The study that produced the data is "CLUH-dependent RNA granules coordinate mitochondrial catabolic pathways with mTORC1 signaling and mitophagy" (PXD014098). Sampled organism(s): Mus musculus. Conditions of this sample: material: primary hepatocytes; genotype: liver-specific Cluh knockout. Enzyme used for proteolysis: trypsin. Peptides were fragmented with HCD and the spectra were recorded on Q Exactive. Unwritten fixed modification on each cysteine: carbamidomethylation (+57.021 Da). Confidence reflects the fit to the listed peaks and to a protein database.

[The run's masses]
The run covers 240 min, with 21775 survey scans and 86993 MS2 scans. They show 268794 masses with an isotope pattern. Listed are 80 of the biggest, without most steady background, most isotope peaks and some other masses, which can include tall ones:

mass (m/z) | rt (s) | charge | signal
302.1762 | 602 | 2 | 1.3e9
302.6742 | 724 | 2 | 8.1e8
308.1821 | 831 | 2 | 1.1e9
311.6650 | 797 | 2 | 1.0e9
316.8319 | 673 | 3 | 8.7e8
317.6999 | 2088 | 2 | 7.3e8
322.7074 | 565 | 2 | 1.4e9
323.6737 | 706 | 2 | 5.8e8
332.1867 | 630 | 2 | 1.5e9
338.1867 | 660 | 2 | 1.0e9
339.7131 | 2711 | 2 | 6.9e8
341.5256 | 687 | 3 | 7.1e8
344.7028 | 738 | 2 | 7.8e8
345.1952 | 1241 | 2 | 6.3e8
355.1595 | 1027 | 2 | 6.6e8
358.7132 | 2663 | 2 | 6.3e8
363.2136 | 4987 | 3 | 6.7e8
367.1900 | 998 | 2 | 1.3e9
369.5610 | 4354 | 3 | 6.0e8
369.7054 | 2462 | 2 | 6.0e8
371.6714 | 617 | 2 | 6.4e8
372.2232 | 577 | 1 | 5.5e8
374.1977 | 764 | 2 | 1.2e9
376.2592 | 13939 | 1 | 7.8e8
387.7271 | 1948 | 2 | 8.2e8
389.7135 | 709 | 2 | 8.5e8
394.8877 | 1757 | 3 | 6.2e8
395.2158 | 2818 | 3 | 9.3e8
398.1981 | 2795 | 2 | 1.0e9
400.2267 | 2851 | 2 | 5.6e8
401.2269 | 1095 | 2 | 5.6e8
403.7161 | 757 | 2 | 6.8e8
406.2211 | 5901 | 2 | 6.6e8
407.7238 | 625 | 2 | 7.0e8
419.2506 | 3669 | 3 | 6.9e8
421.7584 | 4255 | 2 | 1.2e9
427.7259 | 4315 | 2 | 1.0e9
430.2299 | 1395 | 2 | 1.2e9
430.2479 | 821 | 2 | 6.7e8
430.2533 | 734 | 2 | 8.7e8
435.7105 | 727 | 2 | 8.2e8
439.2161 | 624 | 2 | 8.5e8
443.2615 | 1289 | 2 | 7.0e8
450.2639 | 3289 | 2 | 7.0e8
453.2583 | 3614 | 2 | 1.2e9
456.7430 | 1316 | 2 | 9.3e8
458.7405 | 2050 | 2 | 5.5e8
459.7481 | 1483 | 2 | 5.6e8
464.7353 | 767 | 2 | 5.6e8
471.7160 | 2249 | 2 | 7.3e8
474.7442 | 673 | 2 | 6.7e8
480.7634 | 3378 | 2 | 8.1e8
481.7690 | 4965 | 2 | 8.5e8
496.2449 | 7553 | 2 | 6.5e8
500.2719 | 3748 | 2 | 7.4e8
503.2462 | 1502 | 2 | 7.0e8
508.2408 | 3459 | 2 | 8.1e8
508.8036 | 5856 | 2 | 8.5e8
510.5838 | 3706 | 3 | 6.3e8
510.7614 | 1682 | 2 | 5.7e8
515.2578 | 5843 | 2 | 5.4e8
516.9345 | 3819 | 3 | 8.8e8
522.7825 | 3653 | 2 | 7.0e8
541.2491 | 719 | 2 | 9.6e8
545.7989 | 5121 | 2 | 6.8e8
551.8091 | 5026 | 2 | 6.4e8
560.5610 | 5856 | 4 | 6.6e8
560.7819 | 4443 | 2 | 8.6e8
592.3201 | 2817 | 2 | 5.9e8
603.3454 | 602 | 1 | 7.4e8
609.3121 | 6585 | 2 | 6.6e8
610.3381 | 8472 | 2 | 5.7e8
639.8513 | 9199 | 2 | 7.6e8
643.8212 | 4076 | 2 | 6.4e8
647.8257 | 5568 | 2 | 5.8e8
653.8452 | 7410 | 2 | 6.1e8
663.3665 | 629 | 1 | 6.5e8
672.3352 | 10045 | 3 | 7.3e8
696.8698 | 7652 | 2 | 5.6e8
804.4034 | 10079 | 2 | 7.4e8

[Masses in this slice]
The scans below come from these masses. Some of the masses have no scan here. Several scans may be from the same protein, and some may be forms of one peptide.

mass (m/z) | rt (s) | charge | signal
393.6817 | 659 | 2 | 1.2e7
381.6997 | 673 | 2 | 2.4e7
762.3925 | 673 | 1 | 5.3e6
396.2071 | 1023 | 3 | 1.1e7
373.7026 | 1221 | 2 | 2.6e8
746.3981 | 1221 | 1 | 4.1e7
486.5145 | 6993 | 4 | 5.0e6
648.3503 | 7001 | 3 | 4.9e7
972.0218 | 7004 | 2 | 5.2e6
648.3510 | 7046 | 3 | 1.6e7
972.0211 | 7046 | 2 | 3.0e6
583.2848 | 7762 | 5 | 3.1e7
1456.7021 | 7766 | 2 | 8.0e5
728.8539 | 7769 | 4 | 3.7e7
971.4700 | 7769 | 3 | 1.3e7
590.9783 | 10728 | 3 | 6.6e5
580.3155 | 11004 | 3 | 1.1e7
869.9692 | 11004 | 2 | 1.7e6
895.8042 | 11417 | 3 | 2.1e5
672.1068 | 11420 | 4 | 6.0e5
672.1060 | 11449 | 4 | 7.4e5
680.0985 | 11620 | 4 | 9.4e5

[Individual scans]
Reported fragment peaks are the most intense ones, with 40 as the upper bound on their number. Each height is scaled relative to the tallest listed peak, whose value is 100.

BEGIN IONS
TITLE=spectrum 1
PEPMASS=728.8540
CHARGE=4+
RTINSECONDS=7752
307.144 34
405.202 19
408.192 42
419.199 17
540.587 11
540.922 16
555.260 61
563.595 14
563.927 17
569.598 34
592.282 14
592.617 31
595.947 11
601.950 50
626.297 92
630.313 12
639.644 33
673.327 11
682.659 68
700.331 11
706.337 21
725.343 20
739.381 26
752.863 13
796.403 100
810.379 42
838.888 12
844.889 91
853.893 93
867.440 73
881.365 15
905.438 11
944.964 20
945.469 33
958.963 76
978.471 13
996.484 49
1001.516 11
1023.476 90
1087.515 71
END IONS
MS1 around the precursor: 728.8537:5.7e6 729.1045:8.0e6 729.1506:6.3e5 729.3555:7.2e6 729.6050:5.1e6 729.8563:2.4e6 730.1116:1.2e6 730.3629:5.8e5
Candidate sequences:
* GYRHWHADLRPDDSPLEAGLAFTCK | 0.99
Identified fragments: 307.144 [y2]; 408.192 [y3]; 555.260 [y4]; 626.297 [y5]; 739.381 [y6]; 796.403 [y7]; 867.440 [y8]; 996.484 [y9]; 945.469 [y17 2+]; 700.331 [b5]; 419.199 [b6 2+]; 752.863 [b12 2+]; 810.379 [b13 2+]; 540.587 [b13 3+]; 853.893 [b14 2+]; 569.598 [b14 3+]; 601.950 [b15 3+]; 958.963 [b16 2+]; 639.644 [b16 3+]; 1023.476 [b17 2+]; 682.659 [b17 3+]; 706.337 [b18 3+]; 1087.515 [b19 2+]; 725.343 [b19 3+]; 978.471 [y9-H2O]; 844.889 [b14-H2O 2+]; 540.922 [b13 3+ 13C]

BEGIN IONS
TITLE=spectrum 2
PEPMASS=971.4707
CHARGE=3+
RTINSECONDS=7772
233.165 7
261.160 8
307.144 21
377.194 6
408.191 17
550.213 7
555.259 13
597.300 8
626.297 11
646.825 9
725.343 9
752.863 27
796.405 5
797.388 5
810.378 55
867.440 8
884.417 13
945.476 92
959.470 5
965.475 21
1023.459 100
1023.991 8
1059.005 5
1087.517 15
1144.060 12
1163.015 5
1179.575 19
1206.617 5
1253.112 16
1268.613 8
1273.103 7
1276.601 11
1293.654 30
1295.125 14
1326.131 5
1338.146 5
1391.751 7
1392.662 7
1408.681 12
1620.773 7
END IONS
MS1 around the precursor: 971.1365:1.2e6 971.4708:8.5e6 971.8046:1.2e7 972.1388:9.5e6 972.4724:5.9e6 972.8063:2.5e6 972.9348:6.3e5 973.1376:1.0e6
Same neutral mass as scan 1, at another charge and at about the same time. Shared peaks include scan 1's b19 2+, y2, y3, y4, y5, y7, y8 and y17 2+.
Candidate sequences:
* GYRHWHADLRPDDSPLEAGLAFTCK | 0.99
Identified fragments: 307.144 [y2]; 408.191 [y3]; 555.259 [y4]; 626.297 [y5]; 796.405 [y7]; 867.440 [y8]; 1206.617 [y11]; 1293.654 [y12]; 1408.681 [y13]; 1620.773 [y15]; 945.476 [y17 2+]; 1268.613 [y22 2+]; 377.194 [b3]; 1023.459 [b8]; 646.825 [b10 2+]; 752.863 [b12 2+]; 810.378 [b13 2+]; 1059.005 [b18 2+]; 1087.517 [b19 2+]; 1144.060 [b20 2+]; 1179.575 [b21 2+]; 1253.112 [b22 2+]; 1338.146 [y23-NH3 2+]; 1295.125 [b23-NH3 2+]; 965.475 [parent-H2O 3+]

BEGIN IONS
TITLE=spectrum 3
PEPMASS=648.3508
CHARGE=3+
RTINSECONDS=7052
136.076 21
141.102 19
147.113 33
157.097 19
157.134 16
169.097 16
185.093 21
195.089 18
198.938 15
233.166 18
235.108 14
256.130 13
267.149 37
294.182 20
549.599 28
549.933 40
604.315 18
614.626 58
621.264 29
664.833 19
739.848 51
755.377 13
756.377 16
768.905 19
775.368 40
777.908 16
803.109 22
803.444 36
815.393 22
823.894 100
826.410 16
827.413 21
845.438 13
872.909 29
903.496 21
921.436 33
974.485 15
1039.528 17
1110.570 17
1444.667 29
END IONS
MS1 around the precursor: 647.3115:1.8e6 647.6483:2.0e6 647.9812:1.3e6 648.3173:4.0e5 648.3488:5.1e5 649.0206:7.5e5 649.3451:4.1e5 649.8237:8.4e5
Candidate sequences:
* HGLVNAGYRAIDSLSIEK | 0.90
Identified fragments: 147.113 [y1]; 768.905 [y14 2+]; 903.496 [y17 2+]; 195.089 [b2]; 777.908 [b15 2+]; 136.076 [immonium Y]

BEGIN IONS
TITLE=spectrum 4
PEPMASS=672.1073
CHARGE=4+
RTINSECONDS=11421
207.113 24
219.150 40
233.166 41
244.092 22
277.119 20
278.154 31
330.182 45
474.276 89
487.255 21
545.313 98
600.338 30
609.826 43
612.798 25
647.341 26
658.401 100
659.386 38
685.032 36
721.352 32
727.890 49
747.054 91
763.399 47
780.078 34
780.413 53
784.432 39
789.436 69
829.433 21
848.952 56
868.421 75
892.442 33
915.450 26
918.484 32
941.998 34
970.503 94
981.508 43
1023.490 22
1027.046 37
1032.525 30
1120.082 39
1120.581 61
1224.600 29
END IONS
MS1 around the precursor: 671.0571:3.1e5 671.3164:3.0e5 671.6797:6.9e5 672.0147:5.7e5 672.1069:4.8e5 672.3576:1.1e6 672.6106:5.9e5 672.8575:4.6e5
Candidate sequences:
* LSFVGELGWELHVPRASCLPVYR | 0.90
Identified fragments: 609.826 [y10 2+]; 727.890 [y12 2+]; 784.432 [y13 2+]; 848.952 [y14 2+]; 941.998 [y15 2+]; 970.503 [y16 2+]; 647.341 [y16 3+]; 1027.046 [y17 2+]; 685.032 [y17 3+]; 1120.082 [y19 2+]; 747.054 [y19 3+]; 780.078 [y20 3+]; 330.182 [b3-H2O]; 780.413 [y20 3+ 13C]; 1120.581 [y19 2+ 13C]
Further peaks fit a co-eluting peptide: KAGFSETFLNEMIAPVMK (3+), giving 278.154 [y2]; 474.276 [y4]; 545.313 [y5]; 658.401 [y6]; 721.352 [b7]; 789.436 [y7]; 868.421 [b8]; 918.484 [y8]; 981.508 [b9]; 1032.525 [y9]; 1224.600 [b11]

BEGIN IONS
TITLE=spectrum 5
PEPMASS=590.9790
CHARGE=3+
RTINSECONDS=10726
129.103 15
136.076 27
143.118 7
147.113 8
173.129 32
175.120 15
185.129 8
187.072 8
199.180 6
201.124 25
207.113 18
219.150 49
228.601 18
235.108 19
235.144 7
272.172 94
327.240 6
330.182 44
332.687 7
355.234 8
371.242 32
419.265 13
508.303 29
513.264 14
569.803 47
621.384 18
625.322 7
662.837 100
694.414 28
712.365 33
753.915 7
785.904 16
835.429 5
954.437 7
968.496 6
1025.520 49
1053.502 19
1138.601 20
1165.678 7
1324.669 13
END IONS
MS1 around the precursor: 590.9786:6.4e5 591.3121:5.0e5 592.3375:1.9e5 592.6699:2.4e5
Against scan 4, this peptide measures about 914.48 Da lighter. Moved by the same mass, divided by the ion's charge: that scan's y16 2+ to 513.264 (y8 2+ here), y17 2+ to 569.803 (y9 2+ here), y19 2+ to 662.837 (y11 2+ here).
Candidate sequences:
* LSFVGELGW(diox)ELHVPR | 0.85
Identified fragments: 175.120 [y1]; 272.172 [y2]; 371.242 [y3]; 508.303 [y4]; 621.384 [y5]; 968.496 [y7]; 1025.520 [y8]; 513.264 [y8 2+]; 1138.601 [y9]; 569.803 [y9 2+]; 1324.669 [y11]; 662.837 [y11 2+]; 712.365 [y12 2+]; 785.904 [y13 2+]; 201.124 [b2]; 625.322 [y10-H2O 2+]; 330.182 [b3-H2O]; 173.129 [a2]; 187.072 [internal GE]; 207.113 [internal SF-CO]; 235.108 [internal SF]

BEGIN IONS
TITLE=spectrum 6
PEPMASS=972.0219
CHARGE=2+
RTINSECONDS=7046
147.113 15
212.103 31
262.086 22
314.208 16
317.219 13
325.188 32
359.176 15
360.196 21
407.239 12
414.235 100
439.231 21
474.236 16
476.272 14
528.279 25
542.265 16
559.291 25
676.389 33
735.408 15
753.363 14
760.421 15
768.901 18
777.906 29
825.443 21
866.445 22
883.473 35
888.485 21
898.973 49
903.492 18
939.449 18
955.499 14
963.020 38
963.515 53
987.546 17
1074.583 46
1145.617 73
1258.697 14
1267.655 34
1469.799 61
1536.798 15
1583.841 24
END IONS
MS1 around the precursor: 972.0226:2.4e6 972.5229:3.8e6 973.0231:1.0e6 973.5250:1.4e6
The same neutral mass as scan 3, in a different charge state and at about the same time. The peaks in common include that scan's b15 2+, y1, y14 2+ and y17 2+.
Candidate sequences:
* HGLVNAGYRAIDSLSIEK | 0.90
Identified fragments: 147.113 [y1]; 476.272 [y4]; 676.389 [y6]; 1536.798 [y14]; 768.901 [y14 2+]; 903.492 [y17 2+]; 407.239 [b4]; 1267.655 [b12]; 777.906 [b15 2+]; 898.973 [b17 2+]; 825.443 [b16-H2O 2+]; 963.020 [parent-H2O 2+]; 963.515 [parent-NH3 2+]; 314.208 [internal LSI]

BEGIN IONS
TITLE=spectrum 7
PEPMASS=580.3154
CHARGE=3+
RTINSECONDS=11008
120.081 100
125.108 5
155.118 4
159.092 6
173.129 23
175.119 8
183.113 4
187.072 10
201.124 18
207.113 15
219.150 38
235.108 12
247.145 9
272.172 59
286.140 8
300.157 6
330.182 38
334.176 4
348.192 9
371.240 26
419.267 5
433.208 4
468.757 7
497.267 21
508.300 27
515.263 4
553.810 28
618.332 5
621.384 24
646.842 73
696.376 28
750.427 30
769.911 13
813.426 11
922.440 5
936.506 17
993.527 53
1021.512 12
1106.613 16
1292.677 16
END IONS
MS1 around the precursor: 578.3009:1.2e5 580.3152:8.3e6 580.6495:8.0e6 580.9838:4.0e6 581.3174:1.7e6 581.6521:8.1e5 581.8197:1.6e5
Compared with scan 5, this peptide measures about 31.99 Da lighter. The peaks in common include scan 5's b2, y1, y2, y3, y4 and y5. Shifted by that mass, divided by the ion's charge: that scan's y7 to 936.506, y8 to 993.527, y8 2+ to 497.267, y9 to 1106.613, y9 2+ to 553.810.
Candidate sequences:
* LSFVGELGWELHVPR | 0.99
Identified fragments: 175.119 [y1]; 272.172 [y2]; 371.240 [y3]; 508.300 [y4]; 621.384 [y5]; 750.427 [y6]; 936.506 [y7]; 468.757 [y7 2+]; 993.527 [y8]; 497.267 [y8 2+]; 1106.613 [y9]; 553.810 [y9 2+]; 618.332 [y10 2+]; 1292.677 [y11]; 646.842 [y11 2+]; 696.376 [y12 2+]; 769.911 [y13 2+]; 813.426 [y14 2+]; 201.124 [b2]; 348.192 [b3]; 183.113 [b2-H2O]; 330.182 [b3-H2O]; 173.129 [a2]; 187.072 [internal GE]; 207.113 [internal SF-CO]; 219.150 [internal FV-CO]; 235.108 [internal SF]; 247.145 [internal FV]; 286.140 [internal VGE]; 300.157 [internal GEL]; 334.176 [internal SFV]; 433.208 [internal FVGE]; 120.081 [immonium F]; 159.092 [immonium W]

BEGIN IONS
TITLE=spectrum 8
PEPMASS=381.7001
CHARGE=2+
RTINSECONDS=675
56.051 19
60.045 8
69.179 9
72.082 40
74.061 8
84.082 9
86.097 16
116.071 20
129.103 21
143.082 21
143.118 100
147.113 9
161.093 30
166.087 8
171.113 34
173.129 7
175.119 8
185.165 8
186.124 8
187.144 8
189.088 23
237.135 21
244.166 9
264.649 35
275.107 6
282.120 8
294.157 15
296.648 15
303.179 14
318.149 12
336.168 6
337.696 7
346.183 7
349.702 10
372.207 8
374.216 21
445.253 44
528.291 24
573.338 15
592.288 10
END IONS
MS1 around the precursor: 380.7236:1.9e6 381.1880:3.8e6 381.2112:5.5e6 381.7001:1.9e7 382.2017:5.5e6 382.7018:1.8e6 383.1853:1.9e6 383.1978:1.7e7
Candidate sequences:
* AVM(ox)AAGAR | 0.99
Identified fragments: 175.119 [y1]; 303.179 [y3]; 374.216 [y4]; 445.253 [y5]; 592.288 [y6]; 296.648 [y6 2+]; 346.183 [y7 2+]; 171.113 [b2]; 318.149 [b3]; 528.291 [y6-CH4SO]; 264.649 [y6-CH4SO 2+]; 143.118 [a2]; 349.702 [parent-CH4SO 2+]; 143.082 [internal AA]; 72.082 [immonium V]

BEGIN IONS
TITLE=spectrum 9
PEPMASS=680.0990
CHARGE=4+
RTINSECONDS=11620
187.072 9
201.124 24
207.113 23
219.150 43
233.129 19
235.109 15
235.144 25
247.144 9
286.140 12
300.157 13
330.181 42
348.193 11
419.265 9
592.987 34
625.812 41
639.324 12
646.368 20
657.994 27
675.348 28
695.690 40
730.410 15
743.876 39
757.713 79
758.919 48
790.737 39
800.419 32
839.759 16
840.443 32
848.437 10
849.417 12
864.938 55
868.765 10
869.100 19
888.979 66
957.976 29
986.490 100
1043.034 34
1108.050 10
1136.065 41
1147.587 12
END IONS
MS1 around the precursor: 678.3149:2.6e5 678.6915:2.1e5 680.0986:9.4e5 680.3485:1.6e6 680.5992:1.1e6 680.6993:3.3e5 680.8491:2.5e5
Candidate sequences: no confident match

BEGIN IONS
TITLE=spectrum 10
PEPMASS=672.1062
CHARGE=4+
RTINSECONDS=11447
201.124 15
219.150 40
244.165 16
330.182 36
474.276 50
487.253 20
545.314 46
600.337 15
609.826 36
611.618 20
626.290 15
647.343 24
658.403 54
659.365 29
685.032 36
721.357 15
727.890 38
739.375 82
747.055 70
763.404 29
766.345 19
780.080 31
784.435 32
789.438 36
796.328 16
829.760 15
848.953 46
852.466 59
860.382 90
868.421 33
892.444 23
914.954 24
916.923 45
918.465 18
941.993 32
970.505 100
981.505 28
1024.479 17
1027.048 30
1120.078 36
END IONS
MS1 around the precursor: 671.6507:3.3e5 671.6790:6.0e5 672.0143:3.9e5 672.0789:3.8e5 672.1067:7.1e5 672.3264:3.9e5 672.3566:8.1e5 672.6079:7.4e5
The same precursor as scan 4 and at about the same time. Shared peaks include scan 4's y15 2+, y16 2+, y16 3+, y17 2+, y17 3+, y19 2+, y19 3+ and y20 3+.
Candidate sequences:
* LSFVGELGWELHVPRASCLPVYR | 0.99
Identified fragments: 609.826 [y10 2+]; 659.365 [y11 2+]; 727.890 [y12 2+]; 784.435 [y13 2+]; 848.953 [y14 2+]; 941.993 [y15 2+]; 970.505 [y16 2+]; 647.343 [y16 3+]; 1027.048 [y17 2+]; 685.032 [y17 3+]; 1120.078 [y19 2+]; 747.055 [y19 3+]; 780.080 [y20 3+]; 201.124 [b2]; 330.182 [b3-H2O]
Further peaks fit a co-eluting peptide: KAGFSETFLNEMIAPVMK (3+), giving 474.276 [y4]; 545.314 [y5]; 721.357 [b7]; 789.438 [y7]; 868.421 [b8]; 981.505 [b9]

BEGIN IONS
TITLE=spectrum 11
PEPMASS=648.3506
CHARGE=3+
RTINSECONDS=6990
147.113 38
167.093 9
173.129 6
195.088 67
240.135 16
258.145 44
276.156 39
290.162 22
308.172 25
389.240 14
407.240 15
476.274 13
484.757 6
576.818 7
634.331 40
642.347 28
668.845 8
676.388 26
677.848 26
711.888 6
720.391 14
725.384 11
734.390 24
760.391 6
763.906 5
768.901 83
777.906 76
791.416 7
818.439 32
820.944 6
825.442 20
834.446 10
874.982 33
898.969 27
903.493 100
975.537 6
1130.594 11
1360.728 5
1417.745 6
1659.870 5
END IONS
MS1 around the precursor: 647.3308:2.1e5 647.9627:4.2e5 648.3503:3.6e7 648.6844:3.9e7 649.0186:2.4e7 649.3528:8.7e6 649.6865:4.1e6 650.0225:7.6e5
The same precursor as scan 3. Shared peaks include that scan's b2, b15 2+, y1, y14 2+ and y17 2+.
Candidate sequences:
* HGLVNAGYRAIDSLSIEK | 0.99
Identified fragments: 147.113 [y1]; 276.156 [y2]; 389.240 [y3]; 476.274 [y4]; 676.388 [y6]; 791.416 [y7]; 975.537 [y9]; 711.888 [y13 2+]; 768.901 [y14 2+]; 818.439 [y15 2+]; 874.982 [y16 2+]; 903.493 [y17 2+]; 195.088 [b2]; 308.172 [b3]; 407.240 [b4]; 484.757 [b9 2+]; 576.818 [b11 2+]; 634.331 [b12 2+]; 677.848 [b13 2+]; 734.390 [b14 2+]; 777.906 [b15 2+]; 834.446 [b16 2+]; 898.969 [b17 2+]; 258.145 [y2-H2O]; 760.391 [y14-NH3 2+]; 290.162 [b3-H2O]; 668.845 [b13-H2O 2+]; 725.384 [b14-H2O 2+]; 825.442 [b16-H2O 2+]; 167.093 [a2]; 642.347 [parent-H2O 3+]

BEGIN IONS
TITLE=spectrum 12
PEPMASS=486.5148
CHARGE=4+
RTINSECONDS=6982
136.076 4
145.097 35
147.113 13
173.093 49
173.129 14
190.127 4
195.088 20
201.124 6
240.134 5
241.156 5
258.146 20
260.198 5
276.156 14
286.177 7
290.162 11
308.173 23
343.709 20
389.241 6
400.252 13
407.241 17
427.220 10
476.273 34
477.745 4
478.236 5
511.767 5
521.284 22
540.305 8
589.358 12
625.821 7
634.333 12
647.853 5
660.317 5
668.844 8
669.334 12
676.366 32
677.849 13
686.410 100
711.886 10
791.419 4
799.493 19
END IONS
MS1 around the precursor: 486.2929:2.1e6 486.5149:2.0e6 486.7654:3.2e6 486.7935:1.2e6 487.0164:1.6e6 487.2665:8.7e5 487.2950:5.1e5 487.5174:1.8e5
Same neutral mass as scan 11, in a different charge state and at about the same time. Recurring here: scan 11's b12 2+, b13 2+, y1, y2, y3, y4, y7 and y13 2+.
Candidate sequences:
* HGLVNAGYRAIDSLSIEK | 0.99
Identified fragments: 147.113 [y1]; 276.156 [y2]; 389.241 [y3]; 476.273 [y4]; 589.358 [y5]; 791.419 [y7]; 647.853 [y11 2+]; 676.366 [y12 2+]; 711.886 [y13 2+]; 195.088 [b2]; 308.173 [b3]; 407.241 [b4]; 521.284 [b5]; 634.333 [b12 2+]; 677.849 [b13 2+]; 258.146 [y2-H2O]; 286.177 [y5-H2O 2+]; 290.162 [b3-H2O]; 511.767 [b10-NH3 2+]; 625.821 [b12-NH3 2+]; 668.844 [b13-H2O 2+]; 669.334 [b13-NH3 2+]; 173.129 [internal SL-CO]; 201.124 [internal SL]; 136.076 [immonium Y]

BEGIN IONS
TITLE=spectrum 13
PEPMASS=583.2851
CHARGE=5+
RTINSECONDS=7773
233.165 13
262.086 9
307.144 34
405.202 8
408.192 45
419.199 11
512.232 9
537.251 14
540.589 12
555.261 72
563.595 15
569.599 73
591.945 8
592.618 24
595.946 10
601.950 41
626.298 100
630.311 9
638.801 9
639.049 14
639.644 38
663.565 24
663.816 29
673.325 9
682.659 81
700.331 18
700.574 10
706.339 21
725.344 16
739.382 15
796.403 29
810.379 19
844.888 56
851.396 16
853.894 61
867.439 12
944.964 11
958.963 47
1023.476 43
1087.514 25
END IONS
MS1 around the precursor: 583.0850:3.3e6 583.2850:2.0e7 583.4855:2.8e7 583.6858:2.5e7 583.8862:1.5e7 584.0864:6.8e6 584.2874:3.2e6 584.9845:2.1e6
The same neutral mass as scan 2, at another charge and at about the same time. Shared peaks include scan 2's b13 2+, b19 2+, y2, y3, y4, y5, y7 and y8.
Candidate sequences:
* GYRHWHADLRPDDSPLEAGLAFTCK | 0.99
Identified fragments: 307.144 [y2]; 408.192 [y3]; 555.261 [y4]; 626.298 [y5]; 739.382 [y6]; 796.403 [y7]; 867.439 [y8]; 700.331 [b5]; 419.199 [b6 2+]; 512.232 [b8 2+]; 810.379 [b13 2+]; 540.589 [b13 3+]; 853.894 [b14 2+]; 569.599 [b14 3+]; 601.950 [b15 3+]; 958.963 [b16 2+]; 639.644 [b16 3+]; 1023.476 [b17 2+]; 682.659 [b17 3+]; 706.339 [b18 3+]; 1087.514 [b19 2+]; 725.344 [b19 3+]; 537.251 [y4-H2O]; 844.888 [b14-H2O 2+]; 262.086 [internal TC]

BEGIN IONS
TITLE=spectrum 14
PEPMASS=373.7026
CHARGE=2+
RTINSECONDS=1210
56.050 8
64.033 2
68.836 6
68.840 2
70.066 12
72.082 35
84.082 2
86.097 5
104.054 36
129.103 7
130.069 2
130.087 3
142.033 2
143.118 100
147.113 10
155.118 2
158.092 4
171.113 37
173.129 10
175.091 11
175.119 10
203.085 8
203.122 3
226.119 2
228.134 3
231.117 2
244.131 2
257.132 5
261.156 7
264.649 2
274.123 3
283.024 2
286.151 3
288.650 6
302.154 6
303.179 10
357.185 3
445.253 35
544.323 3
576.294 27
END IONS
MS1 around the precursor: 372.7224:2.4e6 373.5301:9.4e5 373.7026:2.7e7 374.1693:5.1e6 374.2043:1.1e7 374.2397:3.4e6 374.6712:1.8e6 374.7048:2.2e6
Against scan 8, this peptide measures about 16.00 Da lighter. Shared peaks include scan 8's b2, y1, y3 and y5. Moved by the same mass, divided by the ion's charge: that scan's b3 to 302.154, y6 to 576.294, y6 2+ to 288.650.
Candidate sequences:
* AVMAAGAR | 0.85
Identified fragments: 175.119 [y1]; 303.179 [y3]; 445.253 [y5]; 576.294 [y6]; 288.650 [y6 2+]; 171.113 [b2]; 302.154 [b3]; 158.092 [y1-NH3]; 286.151 [y3-NH3]; 357.185 [y4-NH3]; 143.118 [a2]; 175.091 [internal MA-CO]; 203.085 [internal MA]; 203.122 [internal VM-CO]; 231.117 [internal VM]; 274.123 [internal MAA]; 72.082 [immonium V]; 104.054 [immonium M]

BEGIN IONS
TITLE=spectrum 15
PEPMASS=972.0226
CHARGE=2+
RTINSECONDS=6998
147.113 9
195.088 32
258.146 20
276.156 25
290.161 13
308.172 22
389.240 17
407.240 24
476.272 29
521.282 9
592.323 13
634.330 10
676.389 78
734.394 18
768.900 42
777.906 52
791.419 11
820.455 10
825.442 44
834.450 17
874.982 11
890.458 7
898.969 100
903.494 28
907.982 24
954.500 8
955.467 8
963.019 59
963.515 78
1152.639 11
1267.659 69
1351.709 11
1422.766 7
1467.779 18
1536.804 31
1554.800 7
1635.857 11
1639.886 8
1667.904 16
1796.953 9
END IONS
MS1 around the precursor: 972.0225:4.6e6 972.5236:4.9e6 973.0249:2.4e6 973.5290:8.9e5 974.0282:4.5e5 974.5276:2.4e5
Same neutral mass as scan 3, in a different charge state. Shared peaks include scan 3's b2, b15 2+, y1, y14 2+ and y17 2+.
Candidate sequences:
* HGLVNAGYRAIDSLSIEK | 0.99
Identified fragments: 147.113 [y1]; 276.156 [y2]; 389.240 [y3]; 476.272 [y4]; 676.389 [y6]; 791.419 [y7]; 1351.709 [y12]; 1422.766 [y13]; 1536.804 [y14]; 768.900 [y14 2+]; 1635.857 [y15]; 874.982 [y16 2+]; 903.494 [y17 2+]; 195.088 [b2]; 308.172 [b3]; 407.240 [b4]; 521.282 [b5]; 592.323 [b6]; 1152.639 [b11]; 1267.659 [b12]; 634.330 [b12 2+]; 1467.779 [b14]; 734.394 [b14 2+]; 1554.800 [b15]; 777.906 [b15 2+]; 1667.904 [b16]; 834.450 [b16 2+]; 1796.953 [b17]; 898.969 [b17 2+]; 258.146 [y2-H2O]; 290.161 [b3-H2O]; 825.442 [b16-H2O 2+]; 890.458 [b17-NH3 2+]; 1639.886 [a16]; 963.019 [parent-H2O 2+]; 963.515 [parent-NH3 2+]

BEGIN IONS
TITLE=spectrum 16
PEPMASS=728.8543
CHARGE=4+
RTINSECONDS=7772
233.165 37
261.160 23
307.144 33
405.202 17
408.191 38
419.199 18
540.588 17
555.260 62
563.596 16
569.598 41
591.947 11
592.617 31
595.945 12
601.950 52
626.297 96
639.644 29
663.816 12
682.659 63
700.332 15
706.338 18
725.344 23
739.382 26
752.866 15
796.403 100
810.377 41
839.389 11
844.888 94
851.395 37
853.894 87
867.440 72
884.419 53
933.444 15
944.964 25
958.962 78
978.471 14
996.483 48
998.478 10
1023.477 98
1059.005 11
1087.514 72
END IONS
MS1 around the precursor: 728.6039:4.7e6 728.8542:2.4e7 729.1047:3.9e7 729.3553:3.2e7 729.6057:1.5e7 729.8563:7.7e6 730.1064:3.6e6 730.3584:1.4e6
Same neutral mass as scan 13, in a different charge state and at about the same time. The peaks in common include scan 13's b19 3+, y2, y3, y4, y5, y6, y7 and y8.
Candidate sequences:
* GYRHWHADLRPDDSPLEAGLAFTCK | 0.99
Identified fragments: 307.144 [y2]; 408.191 [y3]; 555.260 [y4]; 626.297 [y5]; 739.382 [y6]; 796.403 [y7]; 867.440 [y8]; 996.483 [y9]; 700.332 [b5]; 419.199 [b6 2+]; 752.866 [b12 2+]; 810.377 [b13 2+]; 540.588 [b13 3+]; 853.894 [b14 2+]; 569.598 [b14 3+]; 601.950 [b15 3+]; 958.962 [b16 2+]; 639.644 [b16 3+]; 1023.477 [b17 2+]; 682.659 [b17 3+]; 1059.005 [b18 2+]; 706.338 [b18 3+]; 1087.514 [b19 2+]; 725.344 [b19 3+]; 978.471 [y9-H2O]; 844.888 [b14-H2O 2+]

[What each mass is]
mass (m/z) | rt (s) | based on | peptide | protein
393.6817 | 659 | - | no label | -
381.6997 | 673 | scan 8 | AVM(ox)AAGAR | Sardh
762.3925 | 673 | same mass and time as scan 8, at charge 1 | AVM(ox)AAGAR | Sardh
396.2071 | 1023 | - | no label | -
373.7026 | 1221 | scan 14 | AVMAAGAR | Sardh
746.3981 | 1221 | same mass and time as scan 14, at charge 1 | AVMAAGAR | Sardh
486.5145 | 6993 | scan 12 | HGLVNAGYRAIDSLSIEK | Sardh
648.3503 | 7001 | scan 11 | HGLVNAGYRAIDSLSIEK | Sardh
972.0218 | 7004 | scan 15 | HGLVNAGYRAIDSLSIEK | Sardh
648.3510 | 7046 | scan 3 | HGLVNAGYRAIDSLSIEK | Sardh
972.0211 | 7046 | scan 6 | HGLVNAGYRAIDSLSIEK | Sardh
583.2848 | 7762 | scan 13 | GYRHWHADLRPDDSPLEAGLAFTCK | Sardh
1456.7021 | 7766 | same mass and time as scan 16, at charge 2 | GYRHWHADLRPDDSPLEAGLAFTCK | Sardh
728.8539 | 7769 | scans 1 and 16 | GYRHWHADLRPDDSPLEAGLAFTCK | Sardh
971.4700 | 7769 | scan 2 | GYRHWHADLRPDDSPLEAGLAFTCK | Sardh
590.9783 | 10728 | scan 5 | LSFVGELGW(diox)ELHVPR | Sardh
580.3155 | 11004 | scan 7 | LSFVGELGWELHVPR | Sardh
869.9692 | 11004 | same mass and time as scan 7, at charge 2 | LSFVGELGWELHVPR | Sardh
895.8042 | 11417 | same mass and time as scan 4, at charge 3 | LSFVGELGWELHVPRASCLPVYR | Sardh
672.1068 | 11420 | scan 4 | LSFVGELGWELHVPRASCLPVYR | Sardh
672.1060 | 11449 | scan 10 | LSFVGELGWELHVPRASCLPVYR | Sardh
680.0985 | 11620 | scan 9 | no label | -

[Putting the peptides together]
- Scans 1, 2, 3, 4, 5, 6, 7, 8, 10, 11, 12, 13, 14, 15 and 16: 5 peptides of Sarcosine dehydrogenase, mitochondrial (Sardh, Q99LB7). These scans cover residues 728-801 of its 919 residues.